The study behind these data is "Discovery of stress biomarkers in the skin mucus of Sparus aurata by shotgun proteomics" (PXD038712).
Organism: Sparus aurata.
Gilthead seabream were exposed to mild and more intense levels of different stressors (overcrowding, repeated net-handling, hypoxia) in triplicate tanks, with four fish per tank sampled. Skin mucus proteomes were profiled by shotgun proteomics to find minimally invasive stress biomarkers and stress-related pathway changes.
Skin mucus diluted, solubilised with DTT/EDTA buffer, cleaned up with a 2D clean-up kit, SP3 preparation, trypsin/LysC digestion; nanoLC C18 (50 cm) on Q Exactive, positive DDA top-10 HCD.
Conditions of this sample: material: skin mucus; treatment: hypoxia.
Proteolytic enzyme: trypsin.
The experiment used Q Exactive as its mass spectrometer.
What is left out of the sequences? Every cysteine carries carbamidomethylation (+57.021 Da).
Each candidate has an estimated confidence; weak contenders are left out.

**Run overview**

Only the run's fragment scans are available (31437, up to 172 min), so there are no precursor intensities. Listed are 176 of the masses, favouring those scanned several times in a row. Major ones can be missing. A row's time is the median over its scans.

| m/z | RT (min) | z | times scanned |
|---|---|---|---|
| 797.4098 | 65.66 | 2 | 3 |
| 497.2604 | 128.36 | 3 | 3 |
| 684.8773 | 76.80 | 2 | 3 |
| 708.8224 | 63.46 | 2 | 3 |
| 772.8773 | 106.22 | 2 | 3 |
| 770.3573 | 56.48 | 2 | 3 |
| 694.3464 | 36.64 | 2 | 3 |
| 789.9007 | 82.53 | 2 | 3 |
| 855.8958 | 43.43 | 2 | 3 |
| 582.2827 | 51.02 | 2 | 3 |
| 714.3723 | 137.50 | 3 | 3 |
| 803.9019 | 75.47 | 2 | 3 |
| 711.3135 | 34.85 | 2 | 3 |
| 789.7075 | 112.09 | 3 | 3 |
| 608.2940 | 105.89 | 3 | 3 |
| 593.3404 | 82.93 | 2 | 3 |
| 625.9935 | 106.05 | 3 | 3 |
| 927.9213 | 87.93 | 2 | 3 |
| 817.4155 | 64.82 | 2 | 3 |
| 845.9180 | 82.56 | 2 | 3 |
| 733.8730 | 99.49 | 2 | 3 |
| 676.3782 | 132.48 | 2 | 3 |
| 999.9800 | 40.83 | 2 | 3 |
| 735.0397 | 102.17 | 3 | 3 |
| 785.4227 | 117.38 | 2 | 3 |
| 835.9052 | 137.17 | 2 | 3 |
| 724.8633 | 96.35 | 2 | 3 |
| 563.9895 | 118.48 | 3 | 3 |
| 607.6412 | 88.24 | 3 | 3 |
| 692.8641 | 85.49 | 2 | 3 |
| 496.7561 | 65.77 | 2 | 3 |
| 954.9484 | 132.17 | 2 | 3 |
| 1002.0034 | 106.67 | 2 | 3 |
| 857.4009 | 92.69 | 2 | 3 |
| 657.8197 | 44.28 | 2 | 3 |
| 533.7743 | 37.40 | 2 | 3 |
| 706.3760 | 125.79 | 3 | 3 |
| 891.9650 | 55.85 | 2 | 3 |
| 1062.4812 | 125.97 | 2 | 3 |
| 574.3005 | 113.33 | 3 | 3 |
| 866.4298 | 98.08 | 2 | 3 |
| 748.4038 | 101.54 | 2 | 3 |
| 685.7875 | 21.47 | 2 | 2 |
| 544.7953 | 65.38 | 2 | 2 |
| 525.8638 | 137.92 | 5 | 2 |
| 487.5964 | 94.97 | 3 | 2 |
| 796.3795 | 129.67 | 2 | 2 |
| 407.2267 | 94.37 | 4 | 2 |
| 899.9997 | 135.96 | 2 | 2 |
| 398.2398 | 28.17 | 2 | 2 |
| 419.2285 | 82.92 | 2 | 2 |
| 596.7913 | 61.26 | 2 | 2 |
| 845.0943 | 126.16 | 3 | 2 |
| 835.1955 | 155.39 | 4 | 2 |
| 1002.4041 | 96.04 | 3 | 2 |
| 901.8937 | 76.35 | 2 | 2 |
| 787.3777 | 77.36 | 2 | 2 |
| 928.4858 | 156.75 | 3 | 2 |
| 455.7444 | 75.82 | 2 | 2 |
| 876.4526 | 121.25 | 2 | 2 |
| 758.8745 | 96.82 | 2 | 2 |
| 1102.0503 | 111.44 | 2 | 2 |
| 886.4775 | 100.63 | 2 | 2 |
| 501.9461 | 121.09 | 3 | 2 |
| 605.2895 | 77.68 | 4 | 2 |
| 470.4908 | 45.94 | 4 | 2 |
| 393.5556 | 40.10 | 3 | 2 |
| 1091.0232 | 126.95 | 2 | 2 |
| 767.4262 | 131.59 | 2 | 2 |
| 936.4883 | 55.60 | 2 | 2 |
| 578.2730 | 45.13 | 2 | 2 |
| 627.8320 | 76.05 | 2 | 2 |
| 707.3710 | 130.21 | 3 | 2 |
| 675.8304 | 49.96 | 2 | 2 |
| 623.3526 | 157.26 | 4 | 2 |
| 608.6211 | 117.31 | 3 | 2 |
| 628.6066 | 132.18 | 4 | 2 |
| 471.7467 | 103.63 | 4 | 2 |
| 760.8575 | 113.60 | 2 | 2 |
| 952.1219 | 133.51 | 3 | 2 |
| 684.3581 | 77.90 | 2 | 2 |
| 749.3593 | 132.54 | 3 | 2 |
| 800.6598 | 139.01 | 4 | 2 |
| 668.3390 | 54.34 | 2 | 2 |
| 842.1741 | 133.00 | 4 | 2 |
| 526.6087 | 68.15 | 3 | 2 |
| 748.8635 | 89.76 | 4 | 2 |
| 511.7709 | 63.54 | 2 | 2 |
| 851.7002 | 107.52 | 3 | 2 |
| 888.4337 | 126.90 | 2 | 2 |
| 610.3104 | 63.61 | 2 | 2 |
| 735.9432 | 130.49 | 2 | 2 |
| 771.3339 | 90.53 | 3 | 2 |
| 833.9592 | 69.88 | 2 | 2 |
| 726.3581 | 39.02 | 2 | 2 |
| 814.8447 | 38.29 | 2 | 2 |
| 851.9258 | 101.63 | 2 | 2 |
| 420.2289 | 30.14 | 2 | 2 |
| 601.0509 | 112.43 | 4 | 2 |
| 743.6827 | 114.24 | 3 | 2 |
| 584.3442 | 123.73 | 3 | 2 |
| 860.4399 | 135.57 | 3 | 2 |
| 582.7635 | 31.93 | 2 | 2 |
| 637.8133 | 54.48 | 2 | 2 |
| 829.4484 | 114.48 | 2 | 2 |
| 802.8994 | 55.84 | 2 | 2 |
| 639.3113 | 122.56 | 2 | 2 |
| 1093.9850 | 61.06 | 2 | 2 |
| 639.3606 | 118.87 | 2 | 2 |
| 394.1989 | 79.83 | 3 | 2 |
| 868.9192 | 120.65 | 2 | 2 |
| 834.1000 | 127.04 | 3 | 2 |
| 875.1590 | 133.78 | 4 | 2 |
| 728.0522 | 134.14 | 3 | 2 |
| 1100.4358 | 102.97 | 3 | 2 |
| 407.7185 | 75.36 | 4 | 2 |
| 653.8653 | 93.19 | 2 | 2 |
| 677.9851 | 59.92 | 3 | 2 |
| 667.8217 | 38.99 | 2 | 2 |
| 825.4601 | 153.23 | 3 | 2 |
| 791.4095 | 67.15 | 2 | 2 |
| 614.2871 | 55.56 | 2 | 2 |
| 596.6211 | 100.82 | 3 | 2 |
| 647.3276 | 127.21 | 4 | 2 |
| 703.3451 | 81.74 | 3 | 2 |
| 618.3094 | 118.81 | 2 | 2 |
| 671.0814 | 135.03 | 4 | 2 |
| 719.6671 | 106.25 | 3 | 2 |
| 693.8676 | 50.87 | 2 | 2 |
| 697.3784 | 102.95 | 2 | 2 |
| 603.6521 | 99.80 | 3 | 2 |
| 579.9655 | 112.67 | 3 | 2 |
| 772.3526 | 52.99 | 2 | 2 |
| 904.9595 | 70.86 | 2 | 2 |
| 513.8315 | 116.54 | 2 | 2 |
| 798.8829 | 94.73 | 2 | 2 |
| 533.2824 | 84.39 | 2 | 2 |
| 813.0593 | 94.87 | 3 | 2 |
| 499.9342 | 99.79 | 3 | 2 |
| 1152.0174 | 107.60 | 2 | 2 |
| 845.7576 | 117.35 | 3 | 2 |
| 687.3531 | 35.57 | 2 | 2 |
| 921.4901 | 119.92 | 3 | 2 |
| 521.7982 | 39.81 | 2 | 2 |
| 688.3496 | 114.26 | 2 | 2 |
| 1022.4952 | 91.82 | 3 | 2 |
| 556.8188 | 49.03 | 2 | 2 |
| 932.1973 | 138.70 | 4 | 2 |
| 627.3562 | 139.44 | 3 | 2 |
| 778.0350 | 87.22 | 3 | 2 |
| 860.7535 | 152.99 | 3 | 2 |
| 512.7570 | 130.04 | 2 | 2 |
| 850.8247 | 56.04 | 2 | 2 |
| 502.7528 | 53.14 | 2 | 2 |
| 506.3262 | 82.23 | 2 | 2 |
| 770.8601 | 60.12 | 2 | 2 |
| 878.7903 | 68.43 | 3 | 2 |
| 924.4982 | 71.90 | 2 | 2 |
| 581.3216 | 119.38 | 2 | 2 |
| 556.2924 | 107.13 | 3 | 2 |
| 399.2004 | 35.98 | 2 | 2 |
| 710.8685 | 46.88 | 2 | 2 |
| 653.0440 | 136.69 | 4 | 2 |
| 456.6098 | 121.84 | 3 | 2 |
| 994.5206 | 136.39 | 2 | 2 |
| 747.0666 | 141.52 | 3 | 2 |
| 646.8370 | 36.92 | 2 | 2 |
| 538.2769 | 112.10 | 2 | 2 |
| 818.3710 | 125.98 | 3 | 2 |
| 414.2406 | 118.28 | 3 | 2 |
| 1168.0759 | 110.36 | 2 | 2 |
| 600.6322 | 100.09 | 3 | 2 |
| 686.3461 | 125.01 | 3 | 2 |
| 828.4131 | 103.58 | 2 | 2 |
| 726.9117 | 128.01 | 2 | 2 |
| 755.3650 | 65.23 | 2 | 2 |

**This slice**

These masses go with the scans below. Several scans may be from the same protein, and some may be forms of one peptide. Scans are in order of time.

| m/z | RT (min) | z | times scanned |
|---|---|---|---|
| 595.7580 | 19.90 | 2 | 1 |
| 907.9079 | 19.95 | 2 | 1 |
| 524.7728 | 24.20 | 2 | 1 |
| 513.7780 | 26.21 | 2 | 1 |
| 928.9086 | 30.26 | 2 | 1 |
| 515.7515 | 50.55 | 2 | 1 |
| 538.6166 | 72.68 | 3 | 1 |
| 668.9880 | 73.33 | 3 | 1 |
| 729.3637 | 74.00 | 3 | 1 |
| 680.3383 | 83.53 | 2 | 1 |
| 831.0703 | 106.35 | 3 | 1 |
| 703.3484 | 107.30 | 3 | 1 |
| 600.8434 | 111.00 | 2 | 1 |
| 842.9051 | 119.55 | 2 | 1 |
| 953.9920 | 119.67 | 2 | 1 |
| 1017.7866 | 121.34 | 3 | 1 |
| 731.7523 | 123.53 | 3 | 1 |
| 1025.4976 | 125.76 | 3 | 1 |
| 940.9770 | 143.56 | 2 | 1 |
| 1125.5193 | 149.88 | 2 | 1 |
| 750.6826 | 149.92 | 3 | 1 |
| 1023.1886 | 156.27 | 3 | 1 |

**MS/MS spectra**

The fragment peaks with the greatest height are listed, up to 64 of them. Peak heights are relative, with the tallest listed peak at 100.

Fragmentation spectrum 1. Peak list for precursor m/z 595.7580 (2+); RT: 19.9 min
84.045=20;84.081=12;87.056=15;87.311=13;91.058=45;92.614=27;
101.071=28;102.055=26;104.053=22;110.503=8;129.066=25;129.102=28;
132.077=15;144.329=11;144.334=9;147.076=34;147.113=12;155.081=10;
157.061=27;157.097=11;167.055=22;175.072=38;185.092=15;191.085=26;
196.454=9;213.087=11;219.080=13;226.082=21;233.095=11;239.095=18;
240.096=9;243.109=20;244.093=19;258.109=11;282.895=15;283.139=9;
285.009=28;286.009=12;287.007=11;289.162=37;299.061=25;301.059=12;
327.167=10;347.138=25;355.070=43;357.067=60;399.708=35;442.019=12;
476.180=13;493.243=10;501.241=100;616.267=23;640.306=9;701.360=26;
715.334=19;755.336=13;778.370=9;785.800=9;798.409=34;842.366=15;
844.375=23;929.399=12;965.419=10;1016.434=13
What each peak is:
- y1 +K, 147.113
- y4 +AM(ox)Q, 493.243
- y5 +F, 640.306
- y6 +D, 755.336
- y7 +S, 842.366
- y8 +S, 929.399
- y9 +S, 1016.434
- b2 +SS, 175.072
- y1-H2O, 129.102
- y7-CH4SO, 778.370
- b2-H2O, 157.061
- b3-H2O, 244.093
- a2, 147.076
- imm Q-NH3, 84.045
- imm K-NH3, 84.081
- imm Q, 101.071
- imm M, 104.053
Putative IDs:
* SSSSSDFAM(ox)QK (prob. 90%)

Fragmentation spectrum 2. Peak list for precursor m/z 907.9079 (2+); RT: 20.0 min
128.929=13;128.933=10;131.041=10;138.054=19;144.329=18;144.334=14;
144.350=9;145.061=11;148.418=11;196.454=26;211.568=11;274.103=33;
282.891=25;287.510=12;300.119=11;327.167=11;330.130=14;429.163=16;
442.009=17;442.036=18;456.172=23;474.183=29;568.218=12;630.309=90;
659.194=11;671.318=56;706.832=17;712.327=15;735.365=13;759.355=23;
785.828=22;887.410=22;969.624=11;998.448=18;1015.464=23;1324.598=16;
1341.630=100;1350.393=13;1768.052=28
What each peak is:
- y5, 630.309
- y6 +E, 759.355
- y7 +Q, 887.410
- y8 +Q, 1015.464
- y11 +PTQ, 1341.630
- y11^2+, 671.318
- y12^2+ +A, 706.832
- b2 +SG, 145.061
- b3 +E, 274.103
- b5 +EA, 474.183
- y8-NH3, 998.448
- y11-NH3, 1324.598
- b5-H2O, 456.172
- int(PTQ), 327.167
- int(EEA), 330.130
- int(PTQQQE), 712.327
Putative IDs:
* SGEEAPTQQQEPEQEK (prob. 99%)

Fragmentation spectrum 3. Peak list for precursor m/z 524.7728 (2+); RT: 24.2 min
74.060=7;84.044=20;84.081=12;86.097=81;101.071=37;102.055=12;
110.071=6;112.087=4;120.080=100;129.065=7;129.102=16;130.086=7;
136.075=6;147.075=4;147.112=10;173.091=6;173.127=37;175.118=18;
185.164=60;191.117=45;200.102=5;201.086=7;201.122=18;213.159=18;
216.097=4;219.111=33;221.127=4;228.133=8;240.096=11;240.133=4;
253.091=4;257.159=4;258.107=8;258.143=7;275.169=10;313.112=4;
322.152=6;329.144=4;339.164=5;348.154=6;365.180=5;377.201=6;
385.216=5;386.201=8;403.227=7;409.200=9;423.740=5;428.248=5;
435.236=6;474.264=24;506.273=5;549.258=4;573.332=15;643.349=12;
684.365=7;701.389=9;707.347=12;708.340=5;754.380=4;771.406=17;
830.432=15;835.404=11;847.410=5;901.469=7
What each peak is:
- y1 +K, 147.112
- y2 +Q, 275.169
- y3 +Q, 403.227
- y4 +A, 474.264
- y5 +V, 573.332
- y6 +Q, 701.389
- y7 +E, 830.432
- y8 +A, 901.469
- b2 +FA, 219.111
- b3 +E, 348.154
- y1-H2O, 129.102
- y1-NH3, 130.086
- y2-H2O, 257.159
- y2-NH3, 258.143
- y3-H2O, 385.216
- y3-NH3, 386.201
- y6-NH3, 684.365
- a2, 191.117
- int(AEQ), 329.144
- imm E-H2O, 84.044
- imm K-NH3, 84.081
- imm Q, 101.071
- imm E, 102.055
- imm F, 120.080
Putative IDs:
* FAEQVAQQK (prob. 99%)
Probable second peptide in the scan: IVQSNAIM(ox)R (2+, m/z 524.28): y1 175.118, b2 213.159, y2 322.152, b4 428.248, y3 435.236, y4 506.273, y6 707.347, y7 835.404

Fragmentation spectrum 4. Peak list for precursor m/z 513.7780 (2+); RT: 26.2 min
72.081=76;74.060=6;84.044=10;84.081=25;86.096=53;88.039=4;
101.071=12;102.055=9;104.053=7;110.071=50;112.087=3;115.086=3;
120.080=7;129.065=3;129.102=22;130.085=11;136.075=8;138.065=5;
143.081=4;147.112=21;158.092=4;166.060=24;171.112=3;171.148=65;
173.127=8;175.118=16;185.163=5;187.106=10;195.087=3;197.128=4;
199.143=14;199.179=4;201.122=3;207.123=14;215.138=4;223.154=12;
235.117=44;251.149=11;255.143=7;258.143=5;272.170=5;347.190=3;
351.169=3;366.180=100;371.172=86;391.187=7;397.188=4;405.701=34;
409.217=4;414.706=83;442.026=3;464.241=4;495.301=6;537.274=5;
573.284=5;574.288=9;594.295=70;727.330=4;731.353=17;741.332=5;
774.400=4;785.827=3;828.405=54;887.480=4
What each peak is:
- y1 +R, 175.118
- y3 +SF, 409.217
- y4 +Q, 537.274
- y5 +G, 594.295
- y6 +H, 731.353
- y6^2+, 366.180
- y7 +P, 828.405
- y7^2+, 414.706
- y8^2+ +V, 464.241
- b2 +VV, 199.143
- y1-NH3, 158.092
- y7-H2O^2+, 405.701
- a2, 171.148
- int(HG), 195.087
- int(VP), 197.128
- int(PH-CO), 207.123
- int(PH), 235.117
- imm V, 72.081
- imm Q-NH3, 84.044
- imm Q, 101.071
- imm H, 110.071
- imm R-NH3, 112.087
- imm F, 120.080
Putative IDs:
* VVPHGQSFR (prob. 99%)

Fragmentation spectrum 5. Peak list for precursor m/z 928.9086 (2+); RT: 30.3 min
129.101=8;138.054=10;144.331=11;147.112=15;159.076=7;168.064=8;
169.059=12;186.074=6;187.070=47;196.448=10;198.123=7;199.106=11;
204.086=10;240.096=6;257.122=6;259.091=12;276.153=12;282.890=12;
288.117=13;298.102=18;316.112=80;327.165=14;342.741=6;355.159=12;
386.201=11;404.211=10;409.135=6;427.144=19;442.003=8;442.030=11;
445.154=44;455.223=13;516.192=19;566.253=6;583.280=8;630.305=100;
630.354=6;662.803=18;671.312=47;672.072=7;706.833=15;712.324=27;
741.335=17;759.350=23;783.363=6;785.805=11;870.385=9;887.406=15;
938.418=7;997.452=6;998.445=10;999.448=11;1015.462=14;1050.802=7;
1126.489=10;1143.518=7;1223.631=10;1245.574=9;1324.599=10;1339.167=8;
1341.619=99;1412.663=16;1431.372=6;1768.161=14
Relative to scan 2, this peptide measures about 42.00 Da heavier. Shared peaks include scan 2's y5, y6, y7, y8, y11, y11^2+ and y12^2+. Shifted by that mass: that scan's b3 to 316.112, b5 to 516.192.
What each peak is:
- y1 +K, 147.112
- y2 +E, 276.153
- y3 +Q, 404.211
- y5 +PE, 630.305
- y6 +E, 759.350
- y7 +Q, 887.406
- y8 +Q, 1015.462
- y9 +Q, 1143.518
- y11 +PT, 1341.619
- y11^2+, 671.312
- y12 +A, 1412.663
- y12^2+, 706.833
- b2 +(ac)-SG, 187.070
- b3 +E, 316.112
- b4 +E, 445.154
- b5 +A, 516.192
- y1-H2O, 129.101
- y3-H2O, 386.201
- y6-H2O, 741.335
- y7-NH3, 870.385
- y8-H2O, 997.452
- y8-NH3, 998.445
- y9-NH3, 1126.489
- y11-NH3, 1324.599
- y11-NH3^2+, 662.803
- b2-H2O, 169.059
- b3-H2O, 298.102
- b4-H2O, 427.144
- a2, 159.076
- a3, 288.117
- int(PT), 199.106
- int(QQ), 257.122
- int(EE), 259.091
- int(PTQ), 327.165
- int(QEP), 355.159
- int(PTQQ), 455.223
- int(PTQQQ), 583.280
- int(PTQQQE), 712.324
- y8-NH3 isotope, 999.448
Putative IDs:
* (ac)-SGEEAPTQQQEPEQEK (prob. 99%)

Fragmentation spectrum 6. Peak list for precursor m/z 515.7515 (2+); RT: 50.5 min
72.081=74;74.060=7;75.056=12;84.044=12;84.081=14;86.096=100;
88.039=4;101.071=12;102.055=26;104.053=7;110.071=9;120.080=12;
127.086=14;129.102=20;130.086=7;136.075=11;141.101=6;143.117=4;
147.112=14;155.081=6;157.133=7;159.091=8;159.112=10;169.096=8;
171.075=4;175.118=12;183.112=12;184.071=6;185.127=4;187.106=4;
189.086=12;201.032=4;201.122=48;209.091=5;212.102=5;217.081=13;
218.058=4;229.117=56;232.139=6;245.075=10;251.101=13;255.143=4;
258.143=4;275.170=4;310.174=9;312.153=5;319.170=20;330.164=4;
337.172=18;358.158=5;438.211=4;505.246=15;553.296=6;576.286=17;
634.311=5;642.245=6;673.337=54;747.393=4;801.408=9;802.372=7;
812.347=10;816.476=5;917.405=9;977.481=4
What each peak is:
- y1 +R, 175.118
- y2 +G, 232.139
- y3 +S, 319.170
- y4 +W, 505.246
- y5 +A, 576.286
- y6 +P, 673.337
- y6^2+, 337.172
- y7 +E, 802.372
- y8 +D, 917.405
- b2 +LD, 229.117
- b3 +E, 358.158
- a2, 201.122
- a3, 330.164
- int(PA-CO), 141.101
- int(PA), 169.096
- int(DE-CO), 217.081
- int(DE), 245.075
- imm E-H2O, 84.044
- imm L/I, 86.096
- imm D, 88.039
- imm E, 102.055
- imm W, 159.091
Putative IDs:
* LDEPAWSGR (prob. 99%)
Probable second peptide in the scan: GPGAVSVTELEDSKR (3+, m/z 515.60): b2 155.081, b3 212.102, y5 634.311, y6 747.393, y8 977.481

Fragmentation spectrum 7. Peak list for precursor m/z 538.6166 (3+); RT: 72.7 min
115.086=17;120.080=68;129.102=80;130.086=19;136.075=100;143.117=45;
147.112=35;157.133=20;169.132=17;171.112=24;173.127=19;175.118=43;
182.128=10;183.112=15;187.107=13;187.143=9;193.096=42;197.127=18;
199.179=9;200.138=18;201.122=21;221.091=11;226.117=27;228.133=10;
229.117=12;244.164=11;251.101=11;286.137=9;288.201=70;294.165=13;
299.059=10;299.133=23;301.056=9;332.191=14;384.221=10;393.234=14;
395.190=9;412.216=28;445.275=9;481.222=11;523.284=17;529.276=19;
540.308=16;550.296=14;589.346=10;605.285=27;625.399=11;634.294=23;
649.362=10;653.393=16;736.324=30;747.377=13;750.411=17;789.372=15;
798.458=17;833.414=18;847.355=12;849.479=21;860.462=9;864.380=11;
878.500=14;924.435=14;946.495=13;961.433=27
What each peak is:
- y1 +R, 175.118
- y2 +I, 288.201
- y5 +SDD, 605.285
- y6 +M, 736.324
- y7 +Q, 864.380
- y8 +P, 961.433
- y8^2+, 481.222
- b5, 540.308
- b6 +I, 653.393
- b8 +PQ, 878.500
- y7-NH3, 847.355
- b5-NH3, 523.284
- a6, 625.399
- int(PSN), 299.133
- int(LPSN), 412.216
Putative IDs:
* KLPSNIPQMSDDIR (prob. 99%)

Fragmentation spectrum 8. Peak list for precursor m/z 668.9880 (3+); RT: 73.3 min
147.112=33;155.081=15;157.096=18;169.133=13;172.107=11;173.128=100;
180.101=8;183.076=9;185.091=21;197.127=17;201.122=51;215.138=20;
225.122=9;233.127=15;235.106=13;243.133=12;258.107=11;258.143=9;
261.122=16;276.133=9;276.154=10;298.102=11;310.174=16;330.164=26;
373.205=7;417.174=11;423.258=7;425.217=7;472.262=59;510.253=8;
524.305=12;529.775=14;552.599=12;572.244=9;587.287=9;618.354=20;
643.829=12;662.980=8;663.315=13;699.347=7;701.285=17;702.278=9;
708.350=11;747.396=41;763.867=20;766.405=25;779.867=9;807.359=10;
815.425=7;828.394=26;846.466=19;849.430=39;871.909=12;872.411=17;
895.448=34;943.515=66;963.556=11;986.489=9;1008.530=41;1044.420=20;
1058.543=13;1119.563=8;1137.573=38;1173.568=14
What each peak is:
- y1 +K, 147.112
- y2 +E, 276.154
- y5 +SRV, 618.354
- y6 +E, 747.396
- y7 +V, 846.466
- y8 +P, 943.515
- y8^2+, 472.262
- y9 +D, 1058.543
- y9^2+, 529.775
- y10 +D, 1173.568
- y10^2+, 587.287
- y11^2+ +L, 643.829
- y12^2+ +E, 708.350
- y2-H2O, 258.143
- y12-H2O^2+, 699.347
- y13-NH3^2+, 763.867
- b2-NH3, 183.076
- b3-NH3, 298.102
- b5-H2O, 572.244
- b6-H2O, 701.285
- b9-H2O, 1044.420
- b14-NH3^2+, 807.359
- a2, 172.107
- parent-H2O^3+, 662.980
- parent-NH3^3+, 663.315
Putative IDs:
* QADFQELDDPVESRVEK (prob. 99%)
Probable second peptide in the scan: SLELENQTLYK (2+, m/z 669.35): b2 201.122, y2 310.174, b3 330.164, y3 423.258, y4 524.305, y6 766.405, y7 895.448, y8 1008.530, y9 1137.573

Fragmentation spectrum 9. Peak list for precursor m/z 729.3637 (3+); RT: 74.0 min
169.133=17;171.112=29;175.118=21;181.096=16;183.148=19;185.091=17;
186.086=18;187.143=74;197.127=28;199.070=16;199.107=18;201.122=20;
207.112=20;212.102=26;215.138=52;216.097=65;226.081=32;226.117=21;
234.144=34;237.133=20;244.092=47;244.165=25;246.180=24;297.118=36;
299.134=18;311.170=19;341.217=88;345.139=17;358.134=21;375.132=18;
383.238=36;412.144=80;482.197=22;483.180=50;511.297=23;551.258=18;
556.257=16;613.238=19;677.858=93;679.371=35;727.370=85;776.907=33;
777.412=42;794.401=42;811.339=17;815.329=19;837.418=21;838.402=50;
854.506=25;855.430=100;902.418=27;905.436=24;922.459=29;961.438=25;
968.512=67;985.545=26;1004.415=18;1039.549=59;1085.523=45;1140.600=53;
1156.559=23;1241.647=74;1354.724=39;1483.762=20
What each peak is:
- y2 +VK, 246.180
- y3 +H, 383.238
- y4 +Q, 511.297
- y6 +SE, 727.370
- y7 +Q, 855.430
- y8 +I, 968.512
- y9 +A, 1039.549
- y10 +T, 1140.600
- y11 +T, 1241.647
- y12 +L, 1354.724
- y13 +E, 1483.762
- b2 +LT, 215.138
- y7-H2O, 837.418
- y7-NH3, 838.402
- b2-H2O, 197.127
- b3-H2O, 311.170
- b7-NH3, 815.329
- a2, 187.143
- int(TN), 216.097
- int(NE-H2O), 226.081
- int(HV), 237.133
- int(NE), 244.092
- int(TNE), 345.139
- int(NEN), 358.134
- int(ENM), 375.132
- int(SEQH), 482.197
Putative IDs:
* LTNENMELTTAIQSEQHVK (prob. 99%)

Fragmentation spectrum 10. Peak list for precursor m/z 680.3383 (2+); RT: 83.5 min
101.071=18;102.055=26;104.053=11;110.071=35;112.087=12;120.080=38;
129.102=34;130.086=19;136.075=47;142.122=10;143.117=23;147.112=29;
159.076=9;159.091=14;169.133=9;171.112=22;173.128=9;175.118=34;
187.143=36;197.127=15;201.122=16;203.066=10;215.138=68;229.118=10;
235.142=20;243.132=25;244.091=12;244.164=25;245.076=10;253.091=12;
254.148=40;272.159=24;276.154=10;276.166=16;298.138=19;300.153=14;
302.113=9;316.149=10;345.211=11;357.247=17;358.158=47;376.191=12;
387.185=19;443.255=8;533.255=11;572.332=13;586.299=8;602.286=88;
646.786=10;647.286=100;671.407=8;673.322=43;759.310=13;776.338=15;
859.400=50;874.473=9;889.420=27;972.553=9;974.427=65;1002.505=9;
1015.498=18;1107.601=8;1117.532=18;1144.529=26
What each peak is:
- y1 +K, 147.112
- y2 +E, 276.154
- y5 +AAD, 533.255
- y7 +QD, 776.338
- y8 +L, 889.420
- y9 +L, 1002.505
- y10 +D, 1117.532
- b2 +LE, 243.132
- b3 +D, 358.158
- y1-H2O, 129.102
- y1-NH3, 130.086
- y7-NH3, 759.310
- a2, 215.138
- imm Q, 101.071
- imm E, 102.055
Putative IDs:
* LEDLLQDAADEK (prob. 95%)
Probable second peptide in the scan: ITGIDWAPESNR (2+, m/z 679.84): y1 175.118, b3 272.159, y3 376.191, y5 602.286, y6 673.322, y7 859.400, y8 974.427, y10 1144.529

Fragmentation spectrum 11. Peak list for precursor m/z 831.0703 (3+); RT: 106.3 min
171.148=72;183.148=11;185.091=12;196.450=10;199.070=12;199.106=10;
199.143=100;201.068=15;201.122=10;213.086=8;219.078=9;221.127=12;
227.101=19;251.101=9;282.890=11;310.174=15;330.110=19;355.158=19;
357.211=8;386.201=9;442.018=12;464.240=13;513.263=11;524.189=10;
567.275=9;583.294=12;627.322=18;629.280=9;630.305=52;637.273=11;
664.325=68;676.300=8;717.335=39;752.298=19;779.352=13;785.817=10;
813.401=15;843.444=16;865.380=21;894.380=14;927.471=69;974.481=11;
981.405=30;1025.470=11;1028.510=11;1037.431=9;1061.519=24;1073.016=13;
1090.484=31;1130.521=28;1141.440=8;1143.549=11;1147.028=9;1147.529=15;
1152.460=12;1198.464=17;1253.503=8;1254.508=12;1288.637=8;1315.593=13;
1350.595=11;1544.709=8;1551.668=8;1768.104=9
What each peak is:
- y5, 630.305
- y6 +S, 717.335
- y8 +PL, 927.471
- y8^2+, 464.240
- y9 +T, 1028.510
- y10 +D, 1143.549
- y12 +GD, 1315.593
- y19^2+, 1090.484
- y20^2+ +I, 1147.028
- b2 +VV, 199.143
- y3-H2O, 386.201
- y7-NH3, 813.401
- a2, 171.148
- int(PECH), 524.189
- int(PECHL), 637.273
- int(PECHLD), 752.298
- y20^2+ isotope, 1147.529
Putative IDs:
* VVIPECHLDLGDDTPLSPEEQK (prob. 90%)
Probable second peptide in the scan: FTIGHAWTTDYGCSDDPEQYK (3+, m/z 831.02): y2 310.174, y4 567.275, b6 627.322, y5 664.325, y6 779.352, y7 894.380, y8 981.405, b10 1130.521, y9 1141.440, y10 1198.464, b12 1350.595

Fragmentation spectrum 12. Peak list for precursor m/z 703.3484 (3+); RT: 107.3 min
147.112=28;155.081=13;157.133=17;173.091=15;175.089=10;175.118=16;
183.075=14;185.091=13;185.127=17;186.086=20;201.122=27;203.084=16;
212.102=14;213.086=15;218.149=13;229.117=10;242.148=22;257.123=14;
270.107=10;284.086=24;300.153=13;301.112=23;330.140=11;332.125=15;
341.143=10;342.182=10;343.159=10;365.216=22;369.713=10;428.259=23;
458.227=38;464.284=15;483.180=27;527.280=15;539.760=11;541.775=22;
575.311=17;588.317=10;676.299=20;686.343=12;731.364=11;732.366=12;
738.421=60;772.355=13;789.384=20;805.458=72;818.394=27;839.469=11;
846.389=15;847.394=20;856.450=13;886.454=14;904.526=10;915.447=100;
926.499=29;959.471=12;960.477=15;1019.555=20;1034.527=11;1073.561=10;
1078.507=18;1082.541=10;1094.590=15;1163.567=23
What each peak is:
- y1 +K, 147.112
- y2 +A, 218.149
- y6, 575.311
- y9 +DGA, 818.394
- y10 +P, 915.447
- y10^2+, 458.227
- y11 +Y, 1078.507
- y11^2+, 539.760
- b3 +NSQ, 330.140
- b6 +FQA, 676.299
- b7 +L, 789.384
- y2-NH3, 201.122
- y8-NH3, 686.343
- b7-NH3, 772.355
- int(PDG), 270.107
- int(PDGA), 341.143
Putative IDs:
* NSQFQALLQYPDGASAQAAK (prob. 90%)

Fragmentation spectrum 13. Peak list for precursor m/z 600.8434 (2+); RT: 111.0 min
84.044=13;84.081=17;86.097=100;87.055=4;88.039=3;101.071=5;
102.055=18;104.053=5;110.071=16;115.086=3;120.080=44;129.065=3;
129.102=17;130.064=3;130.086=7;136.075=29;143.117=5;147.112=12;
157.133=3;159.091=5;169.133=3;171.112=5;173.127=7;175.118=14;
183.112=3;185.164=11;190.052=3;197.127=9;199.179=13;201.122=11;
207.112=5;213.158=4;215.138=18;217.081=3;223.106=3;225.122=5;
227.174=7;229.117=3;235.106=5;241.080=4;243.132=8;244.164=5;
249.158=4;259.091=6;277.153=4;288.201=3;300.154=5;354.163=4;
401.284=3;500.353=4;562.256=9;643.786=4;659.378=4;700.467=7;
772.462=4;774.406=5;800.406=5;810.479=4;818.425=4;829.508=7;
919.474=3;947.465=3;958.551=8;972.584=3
What each peak is:
- y1 +R, 175.118
- y2 +L, 288.201
- y3 +L, 401.284
- y4 +V, 500.353
- y6 +VT, 700.467
- y7 +E, 829.508
- y8 +E, 958.551
- b2 +EL, 243.132
- b7, 800.406
- b2-H2O, 225.122
- b3-H2O, 354.163
- a1, 102.055
- a2, 215.138
- imm E-H2O, 84.044
- imm L/I, 86.097
Putative IDs:
* ELEEVTVLLR (prob. 99%)

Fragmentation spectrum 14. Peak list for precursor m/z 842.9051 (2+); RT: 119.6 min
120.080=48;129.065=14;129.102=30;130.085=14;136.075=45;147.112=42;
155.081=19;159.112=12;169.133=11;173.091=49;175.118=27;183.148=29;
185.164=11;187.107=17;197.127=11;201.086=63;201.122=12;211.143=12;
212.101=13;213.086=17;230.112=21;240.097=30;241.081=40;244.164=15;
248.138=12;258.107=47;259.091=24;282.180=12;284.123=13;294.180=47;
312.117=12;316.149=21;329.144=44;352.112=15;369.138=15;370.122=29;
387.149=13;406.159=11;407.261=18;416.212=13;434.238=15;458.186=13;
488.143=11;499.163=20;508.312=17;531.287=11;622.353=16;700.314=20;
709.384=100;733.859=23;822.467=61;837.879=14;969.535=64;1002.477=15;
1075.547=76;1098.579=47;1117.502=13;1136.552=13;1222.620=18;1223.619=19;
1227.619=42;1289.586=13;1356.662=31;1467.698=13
What each peak is:
- y1 +K, 147.112
- y2 +F, 294.180
- y3 +L, 407.261
- y4 +T, 508.312
- y5 +N, 622.353
- y6 +S, 709.384
- y7 +I, 822.467
- y8 +F, 969.535
- y9 +E, 1098.579
- y10 +E, 1227.619
- y11 +E, 1356.662
- b2 +AE, 201.086
- b3 +Q, 329.144
- b4 +E, 458.186
- y1-H2O, 129.102
- y1-NH3, 130.085
- y12-NH3, 1467.698
- y12-H2O^2+, 733.859
- b3-NH3, 312.117
- a2, 173.091
- int(IS), 201.122
- int(EQ-CO), 230.112
- int(EQ-H2O), 240.097
- int(EE-H2O), 241.081
- int(EQ), 258.107
- int(EE), 259.091
- int(EQE-H2O), 369.138
- int(EQE), 387.149
- int(EEF), 406.159
- int(ISNT), 416.212
- imm F, 120.080
Putative IDs:
* AEQEEEFISNTLFK (prob. 99%)

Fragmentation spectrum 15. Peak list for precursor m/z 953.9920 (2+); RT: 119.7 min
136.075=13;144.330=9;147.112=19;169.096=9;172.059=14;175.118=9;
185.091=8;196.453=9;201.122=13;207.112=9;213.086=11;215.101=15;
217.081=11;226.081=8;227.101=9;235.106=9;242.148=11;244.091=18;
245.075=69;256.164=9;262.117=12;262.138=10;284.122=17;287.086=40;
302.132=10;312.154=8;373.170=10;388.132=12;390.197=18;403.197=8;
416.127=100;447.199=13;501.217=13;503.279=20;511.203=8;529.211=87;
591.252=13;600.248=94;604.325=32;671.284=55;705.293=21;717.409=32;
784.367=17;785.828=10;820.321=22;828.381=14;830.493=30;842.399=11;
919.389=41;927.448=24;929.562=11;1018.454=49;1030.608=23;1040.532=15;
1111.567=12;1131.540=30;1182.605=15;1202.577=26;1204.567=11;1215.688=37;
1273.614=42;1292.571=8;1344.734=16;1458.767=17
What each peak is:
- y1 +K, 147.112
- y2 +D, 262.138
- y3 +Q, 390.197
- y4 +L, 503.279
- y5 +T, 604.325
- y6 +L, 717.409
- y7 +I, 830.493
- y8 +V, 929.562
- y9 +T, 1030.608
- y11 +GQ, 1215.688
- y12 +E, 1344.734
- y13 +N, 1458.767
- b2 +VD, 215.101
- b3 +S, 302.132
- y3-NH3, 373.170
- b3-H2O, 284.122
Putative IDs:
* VDSFNEGQTVILTLQDK (prob. 99%)

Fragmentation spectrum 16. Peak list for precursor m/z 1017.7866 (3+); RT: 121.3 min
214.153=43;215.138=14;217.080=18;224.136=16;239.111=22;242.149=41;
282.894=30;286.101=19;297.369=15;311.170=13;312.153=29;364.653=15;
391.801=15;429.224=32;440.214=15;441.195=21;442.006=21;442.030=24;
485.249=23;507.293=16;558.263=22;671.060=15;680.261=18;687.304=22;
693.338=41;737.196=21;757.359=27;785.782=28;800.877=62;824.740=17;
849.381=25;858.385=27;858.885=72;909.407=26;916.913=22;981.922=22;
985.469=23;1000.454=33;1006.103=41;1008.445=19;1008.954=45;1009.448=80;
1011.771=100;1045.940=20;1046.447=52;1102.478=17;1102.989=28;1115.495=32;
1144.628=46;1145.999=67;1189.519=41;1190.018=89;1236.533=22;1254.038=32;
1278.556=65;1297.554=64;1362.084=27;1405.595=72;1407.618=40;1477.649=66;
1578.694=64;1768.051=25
What each peak is:
- y13^2+, 800.877
- y14^2+ +D, 858.385
- y17^2+ +EMD, 1045.940
- y18^2+ +L, 1102.478
- y19^2+ +S, 1145.999
- y20^2+ +S, 1189.519
- y21^2+ +E, 1254.038
- y22^2+ +S, 1297.554
- y23^2+ +E, 1362.084
- y24^2+ +S, 1405.595
- b2 +QL, 242.149
- y14-H2O^2+, 849.381
- b2-H2O, 224.136
- b3-H2O, 311.170
- b3-NH3, 312.153
- b4-H2O, 440.214
- b4-NH3, 441.195
- a2, 214.153
- parent-H2O^3+, 1011.771
- y18^2+ isotope, 1102.989
- y20^2+ isotope, 1190.018
Putative IDs:
* QLSESESSLEMDDERYFNEMSAQGLR (prob. 90%)

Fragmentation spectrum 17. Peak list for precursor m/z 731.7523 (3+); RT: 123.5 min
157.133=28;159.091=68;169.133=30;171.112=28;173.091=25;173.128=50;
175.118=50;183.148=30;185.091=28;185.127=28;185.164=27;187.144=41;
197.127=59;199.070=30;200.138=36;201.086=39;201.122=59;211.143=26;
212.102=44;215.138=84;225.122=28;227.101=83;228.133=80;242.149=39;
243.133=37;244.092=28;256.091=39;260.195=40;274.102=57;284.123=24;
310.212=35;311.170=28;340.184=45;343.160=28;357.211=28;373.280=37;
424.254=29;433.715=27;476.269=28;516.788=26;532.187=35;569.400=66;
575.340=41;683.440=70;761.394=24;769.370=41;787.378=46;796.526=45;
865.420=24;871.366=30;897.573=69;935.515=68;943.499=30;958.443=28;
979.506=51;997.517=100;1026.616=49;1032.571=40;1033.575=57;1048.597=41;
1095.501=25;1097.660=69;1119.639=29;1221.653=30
What each peak is:
- y2 +IK, 260.195
- y3 +L, 373.280
- y3^2+, 187.144
- y5 +PV, 569.400
- y6 +N, 683.440
- y7 +I, 796.526
- y8 +T, 897.573
- y9 +E, 1026.616
- y10 +A, 1097.660
- b2 +EL, 243.133
- b7, 787.378
- b9 +PL, 997.517
- b2-H2O, 225.122
- b7-H2O, 769.370
- b8-H2O^2+, 433.715
- b9-H2O, 979.506
- a2, 215.138
- int(PLV), 310.212
- int(NPV), 311.170
- int(EPL), 340.184
- int(INPV), 424.254
Putative IDs:
* ELGTKEEPLVAETINPVLIK (prob. 99%)
Probable second peptide in the scan: SGEEEPEIVSTPNFVVEVTK (3+, m/z 730.70): b3 274.102, y4 476.269, b5 532.187, y5 575.340, b8 871.366, y8 935.515, y9 1032.571

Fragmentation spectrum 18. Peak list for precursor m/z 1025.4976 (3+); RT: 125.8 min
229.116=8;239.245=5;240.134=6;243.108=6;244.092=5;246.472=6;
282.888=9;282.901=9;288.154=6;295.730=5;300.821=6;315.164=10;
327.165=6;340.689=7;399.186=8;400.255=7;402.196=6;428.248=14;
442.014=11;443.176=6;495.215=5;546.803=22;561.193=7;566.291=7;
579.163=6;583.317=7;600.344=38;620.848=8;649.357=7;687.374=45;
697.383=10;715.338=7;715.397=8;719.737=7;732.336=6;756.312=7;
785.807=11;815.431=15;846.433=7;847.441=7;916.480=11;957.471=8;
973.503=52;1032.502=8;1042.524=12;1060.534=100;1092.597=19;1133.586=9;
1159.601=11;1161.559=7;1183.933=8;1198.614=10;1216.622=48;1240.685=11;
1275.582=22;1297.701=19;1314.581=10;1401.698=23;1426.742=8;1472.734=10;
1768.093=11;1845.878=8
What each peak is:
- y5, 600.344
- y6 +S, 687.374
- y7 +Q, 815.431
- y8 +T, 916.480
- y9 +G, 973.503
- y10 +S, 1060.534
- y11 +V, 1159.601
- y12 +G, 1216.622
- y14 +GQ, 1401.698
- y15 +A, 1472.734
- b4, 315.164
- b5 +L, 428.248
- b8 +SSL, 715.397
- b9 +M, 846.433
- b11 +DA, 1032.502
- b13 +QD, 1275.582
- y5-NH3, 583.317
- y10-H2O, 1042.524
- y12-H2O, 1198.614
- b3-H2O, 240.134
- b8-H2O, 697.383
- a5, 400.255
- int(GQG), 243.108
- int(QD), 244.092
- int(LSS), 288.154
- int(PTEA), 399.186
- int(DPTE), 443.176
- b9 isotope, 847.441
Putative IDs:
* SGLGLSSLMDAQDPTEAGQGVSGTQSPSQLR (prob. 99%)

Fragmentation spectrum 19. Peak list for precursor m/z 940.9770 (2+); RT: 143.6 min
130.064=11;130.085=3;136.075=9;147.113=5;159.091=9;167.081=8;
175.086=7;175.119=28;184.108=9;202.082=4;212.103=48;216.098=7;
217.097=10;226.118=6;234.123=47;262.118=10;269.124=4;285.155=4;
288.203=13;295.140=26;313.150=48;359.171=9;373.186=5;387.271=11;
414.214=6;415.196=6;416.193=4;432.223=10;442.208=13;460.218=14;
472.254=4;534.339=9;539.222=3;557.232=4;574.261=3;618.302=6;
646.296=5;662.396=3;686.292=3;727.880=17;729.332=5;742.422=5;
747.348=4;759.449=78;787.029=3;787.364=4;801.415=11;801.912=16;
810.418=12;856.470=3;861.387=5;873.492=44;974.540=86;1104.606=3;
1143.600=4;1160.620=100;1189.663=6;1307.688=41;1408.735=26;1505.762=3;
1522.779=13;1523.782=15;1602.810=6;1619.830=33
What each peak is:
- y1 +R, 175.119
- y2 +I, 288.203
- y3 +V, 387.271
- y4 +F, 534.339
- y5 +Q, 662.396
- y6 +P, 759.449
- y7 +N, 873.492
- y8 +T, 974.540
- y9 +W, 1160.620
- y10 +F, 1307.688
- y11 +T, 1408.735
- y12 +N, 1522.779
- y13 +P, 1619.830
- y13^2+, 810.418
- b2 +NF, 262.118
- b3 +P, 359.171
- b5 +NT, 574.261
- y6-NH3, 742.422
- y7-NH3, 856.470
- y9-NH3, 1143.600
- y12-NH3, 1505.762
- y13-NH3, 1602.810
- y13-H2O^2+, 801.415
- y13-NH3^2+, 801.912
- b5-NH3, 557.232
- a2, 234.123
- int(PN-CO), 184.108
- int(PN), 212.103
- int(NT), 216.098
- int(PQ), 226.118
- int(PNT-H2O), 295.140
- int(PNT), 313.150
- int(PQF), 373.186
- int(FPNT), 460.218
- int(PQFV), 472.254
- int(PNTFW), 646.296
- int(PNTFWT), 747.348
- imm W, 159.091
- y12 isotope, 1523.782
Putative IDs:
* NFPNTFWTNPQFVIR (prob. 99%)

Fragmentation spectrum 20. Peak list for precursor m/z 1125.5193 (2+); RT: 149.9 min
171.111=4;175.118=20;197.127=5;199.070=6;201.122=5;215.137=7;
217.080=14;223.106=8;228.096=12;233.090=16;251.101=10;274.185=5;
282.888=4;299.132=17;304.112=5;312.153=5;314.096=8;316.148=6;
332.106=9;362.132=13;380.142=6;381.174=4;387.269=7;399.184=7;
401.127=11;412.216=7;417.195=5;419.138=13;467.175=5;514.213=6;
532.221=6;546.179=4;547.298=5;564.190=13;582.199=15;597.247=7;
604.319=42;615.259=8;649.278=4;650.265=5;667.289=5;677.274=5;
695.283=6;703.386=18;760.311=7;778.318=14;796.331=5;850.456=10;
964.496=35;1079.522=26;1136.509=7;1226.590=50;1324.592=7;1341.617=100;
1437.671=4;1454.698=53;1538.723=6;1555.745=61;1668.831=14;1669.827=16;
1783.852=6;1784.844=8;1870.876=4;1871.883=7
What each peak is:
- y1 +R, 175.118
- y2 +V, 274.185
- y3 +L, 387.269
- y4 +C, 547.298
- y5 +G, 604.319
- y6 +V, 703.386
- y7 +F, 850.456
- y8 +N, 964.496
- y9 +D, 1079.522
- y10 +F, 1226.590
- y11 +D, 1341.617
- y12 +I, 1454.698
- y13 +T, 1555.745
- y14 +L, 1668.831
- y15 +D, 1783.852
- y16 +S, 1870.876
- b2 +YS, 251.101
- b3 +E, 380.142
- b4 +S, 467.175
- b5 +D, 582.199
- b6 +L, 695.283
- b7 +T, 796.331
- y11-NH3, 1324.592
- y12-NH3, 1437.671
- y13-NH3, 1538.723
- b2-H2O, 233.090
- b3-H2O, 362.132
- b5-H2O, 564.190
- b6-H2O, 677.274
- b7-H2O, 778.318
- a2, 223.106
- a6, 667.289
- int(LT-H2O), 197.127
- int(SE-H2O), 199.070
- int(LT), 215.137
- int(SE), 217.080
- int(SES), 304.112
- int(ESD-H2O), 314.096
- int(SDL), 316.148
- int(ESD), 332.106
- int(SDLT), 417.195
- int(SESD), 419.138
- y14 isotope, 1669.827
- y15 isotope, 1784.844
- y16 isotope, 1871.883
Putative IDs:
* YSESDLTIDFDNFVGCLVR (prob. 99%)

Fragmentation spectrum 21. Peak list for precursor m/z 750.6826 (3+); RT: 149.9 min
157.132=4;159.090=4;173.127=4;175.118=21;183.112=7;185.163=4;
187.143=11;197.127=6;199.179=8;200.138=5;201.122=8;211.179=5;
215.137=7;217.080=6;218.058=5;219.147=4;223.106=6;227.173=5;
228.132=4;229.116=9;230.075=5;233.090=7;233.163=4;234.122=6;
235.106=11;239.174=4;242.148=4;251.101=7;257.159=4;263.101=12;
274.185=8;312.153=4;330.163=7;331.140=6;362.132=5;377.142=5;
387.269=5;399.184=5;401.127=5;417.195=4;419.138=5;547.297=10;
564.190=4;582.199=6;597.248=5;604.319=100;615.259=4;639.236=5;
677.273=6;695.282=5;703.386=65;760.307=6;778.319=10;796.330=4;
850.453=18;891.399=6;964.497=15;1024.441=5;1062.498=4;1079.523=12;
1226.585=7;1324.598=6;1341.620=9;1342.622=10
Same neutral mass as scan 20, at another charge and at about the same time. The peaks in common include that scan's y4, y5, y6, y7, y8, y9, y10 and y11.
What each peak is:
- y1 +R, 175.118
- y2 +V, 274.185
- y3 +L, 387.269
- y4 +C, 547.297
- y5 +G, 604.319
- y6 +V, 703.386
- y7 +F, 850.453
- y8 +N, 964.497
- y9 +D, 1079.523
- y10 +F, 1226.585
- y11 +D, 1341.620
- b2 +YS, 251.101
- b5 +ESD, 582.199
- b6 +L, 695.282
- b7 +T, 796.330
- b9 +ID, 1024.441
- y2-NH3, 257.159
- y9-NH3, 1062.498
- y11-NH3, 1324.598
- b2-H2O, 233.090
- b3-H2O, 362.132
- b5-H2O, 564.190
- b6-H2O, 677.273
- b7-H2O, 778.319
- b8-H2O, 891.399
- a2, 223.106
- int(LT-CO), 187.143
- int(LT-H2O), 197.127
- int(DL-CO), 201.122
- int(LT), 215.137
- int(SE), 217.080
- int(GC), 218.058
- int(DL), 229.116
- int(DN), 230.075
- int(DF-CO), 235.106
- int(DF), 263.101
- int(DLT-H2O), 312.153
- int(DLT), 330.163
- int(GCL), 331.140
- int(FDN), 377.142
- int(SDLT), 417.195
- int(SESD), 419.138
- y11 isotope, 1342.622
Putative IDs:
* YSESDLTIDFDNFVGCLVR (prob. 99%)

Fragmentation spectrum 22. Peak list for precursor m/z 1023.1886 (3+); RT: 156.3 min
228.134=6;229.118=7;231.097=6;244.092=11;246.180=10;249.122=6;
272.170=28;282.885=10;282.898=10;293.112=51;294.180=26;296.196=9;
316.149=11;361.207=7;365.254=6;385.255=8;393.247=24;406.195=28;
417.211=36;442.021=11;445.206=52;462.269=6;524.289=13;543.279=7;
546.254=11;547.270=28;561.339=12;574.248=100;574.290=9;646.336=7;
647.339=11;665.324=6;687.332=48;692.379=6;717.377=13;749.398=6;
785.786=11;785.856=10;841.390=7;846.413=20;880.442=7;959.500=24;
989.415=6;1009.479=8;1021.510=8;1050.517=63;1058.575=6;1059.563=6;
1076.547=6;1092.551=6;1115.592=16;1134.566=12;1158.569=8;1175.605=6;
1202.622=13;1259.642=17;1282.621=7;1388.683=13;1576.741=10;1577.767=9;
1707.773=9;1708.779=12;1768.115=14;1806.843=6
What each peak is:
- y2 +VK, 246.180
- y3 +D, 361.207
- y5 +GE, 547.270
- y6 +V, 646.336
- y7 +A, 717.377
- y8 +E, 846.413
- y9 +I, 959.500
- y10 +V, 1058.575
- y11 +G, 1115.592
- y12 +S, 1202.622
- y13 +G, 1259.642
- y14 +E, 1388.683
- y16 +GM, 1576.741
- y17 +M, 1707.773
- y18 +V, 1806.843
- y21^2+ +PPV, 1050.517
- y23^2+ +PA, 1134.566
- b4, 445.206
- b5 +E, 574.248
- b6 +L, 687.332
- b8-NH3, 880.442
- a4, 417.211
- a5, 546.254
- int(AVG), 228.134
- int(YE), 293.112
- int(PPV), 294.180
- int(PVV), 296.196
- int(PPVV), 393.247
- int(LYE), 406.195
- int(PAPPV), 462.269
- int(PPVVM), 524.289
- int(PAPPVV), 561.339
- y17 isotope, 1708.779
Putative IDs:
* (pyro)-QGLYELLPAPPVVMGMEGSGVIEAVGEDVK (prob. 99%)

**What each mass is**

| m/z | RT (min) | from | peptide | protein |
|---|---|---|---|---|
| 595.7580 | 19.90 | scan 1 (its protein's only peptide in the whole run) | SSSSSDFAM(ox)QK | PDLIM2 (rests on one peptide) |
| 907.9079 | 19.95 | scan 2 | SGEEAPTQQQEPEQEK | VAT1 |
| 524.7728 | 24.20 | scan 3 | FAEQVAQQK | pleca |
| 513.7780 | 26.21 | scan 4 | VVPHGQSFR | CAPN2 |
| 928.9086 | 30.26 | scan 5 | (ac)-SGEEAPTQQQEPEQEK | VAT1 |
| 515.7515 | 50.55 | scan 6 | LDEPAWSGR | NECAP2 |
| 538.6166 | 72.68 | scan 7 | KLPSNIPQMSDDIR | sart1 |
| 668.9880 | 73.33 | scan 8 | QADFQELDDPVESRVEK | CAPN2 |
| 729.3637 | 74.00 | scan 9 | LTNENMELTTAIQSEQHVK | GOLGA2 |
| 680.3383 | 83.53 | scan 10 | LEDLLQDAADEK | pleca |
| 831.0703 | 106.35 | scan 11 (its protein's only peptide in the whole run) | VVIPECHLDLGDDTPLSPEEQK | plekha6 (rests on one peptide) |
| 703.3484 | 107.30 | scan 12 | NSQFQALLQYPDGASAQAAK | PTBP1 |
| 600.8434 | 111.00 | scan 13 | ELEEVTVLLR | SPAG1 |
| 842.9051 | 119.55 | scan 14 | AEQEEEFISNTLFK | CCDC6 |
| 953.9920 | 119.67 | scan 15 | VDSFNEGQTVILTLQDK | sart1 |
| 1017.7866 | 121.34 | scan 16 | QLSESESSLEMDDERYFNEMSAQGLR | CCDC6 |
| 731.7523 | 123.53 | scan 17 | ELGTKEEPLVAETINPVLIK | sart1 |
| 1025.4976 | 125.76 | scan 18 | SGLGLSSLMDAQDPTEAGQGVSGTQSPSQLR | Specifically androgen-regulated gene protein-like (A0A671Y3W9) |
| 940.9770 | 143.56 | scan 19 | NFPNTFWTNPQFVIR | CAPN2 |
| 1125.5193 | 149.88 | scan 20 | YSESDLTIDFDNFVGCLVR | CAPN2 |
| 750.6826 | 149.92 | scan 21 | YSESDLTIDFDNFVGCLVR | CAPN2 |
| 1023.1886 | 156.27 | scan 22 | (pyro)-QGLYELLPAPPVVMGMEGSGVIEAVGEDVK | VAT1 |

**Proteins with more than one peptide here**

- Scans 2, 5 and 22: 2 peptides of Vesicle amine transport 1 (VAT1, A0A671XSC5). These scans cover residues 2-17 and 112-141 of its 444 residues.
- Scans 3 and 10: 2 peptides of Plectin (pleca, A0A671YRC3). These scans cover residues 950-961 and 1901-1909 of its 4731 residues.
- Scans 4, 8, 19, 20 and 21: 4 peptides of Calpain-2 catalytic subunit (CAPN2, A0A671TE09). These scans cover residues 124-132, 377-391, 503-519 and 647-665 of its 691 residues.
- Scans 7, 15 and 17: 3 peptides of Spliceosome associated factor 1, recruiter of U4/U6.U5 tri-snRNP (sart1, A0A671YAQ5). These scans cover residues 121-140, 240-256 and 447-460 of its 783 residues.
- Scans 14 and 16: 2 peptides of Coiled-coil domain containing 6a (CCDC6, A0A671YZV0). These scans cover residues 142-155 and 358-383 of its 511 residues.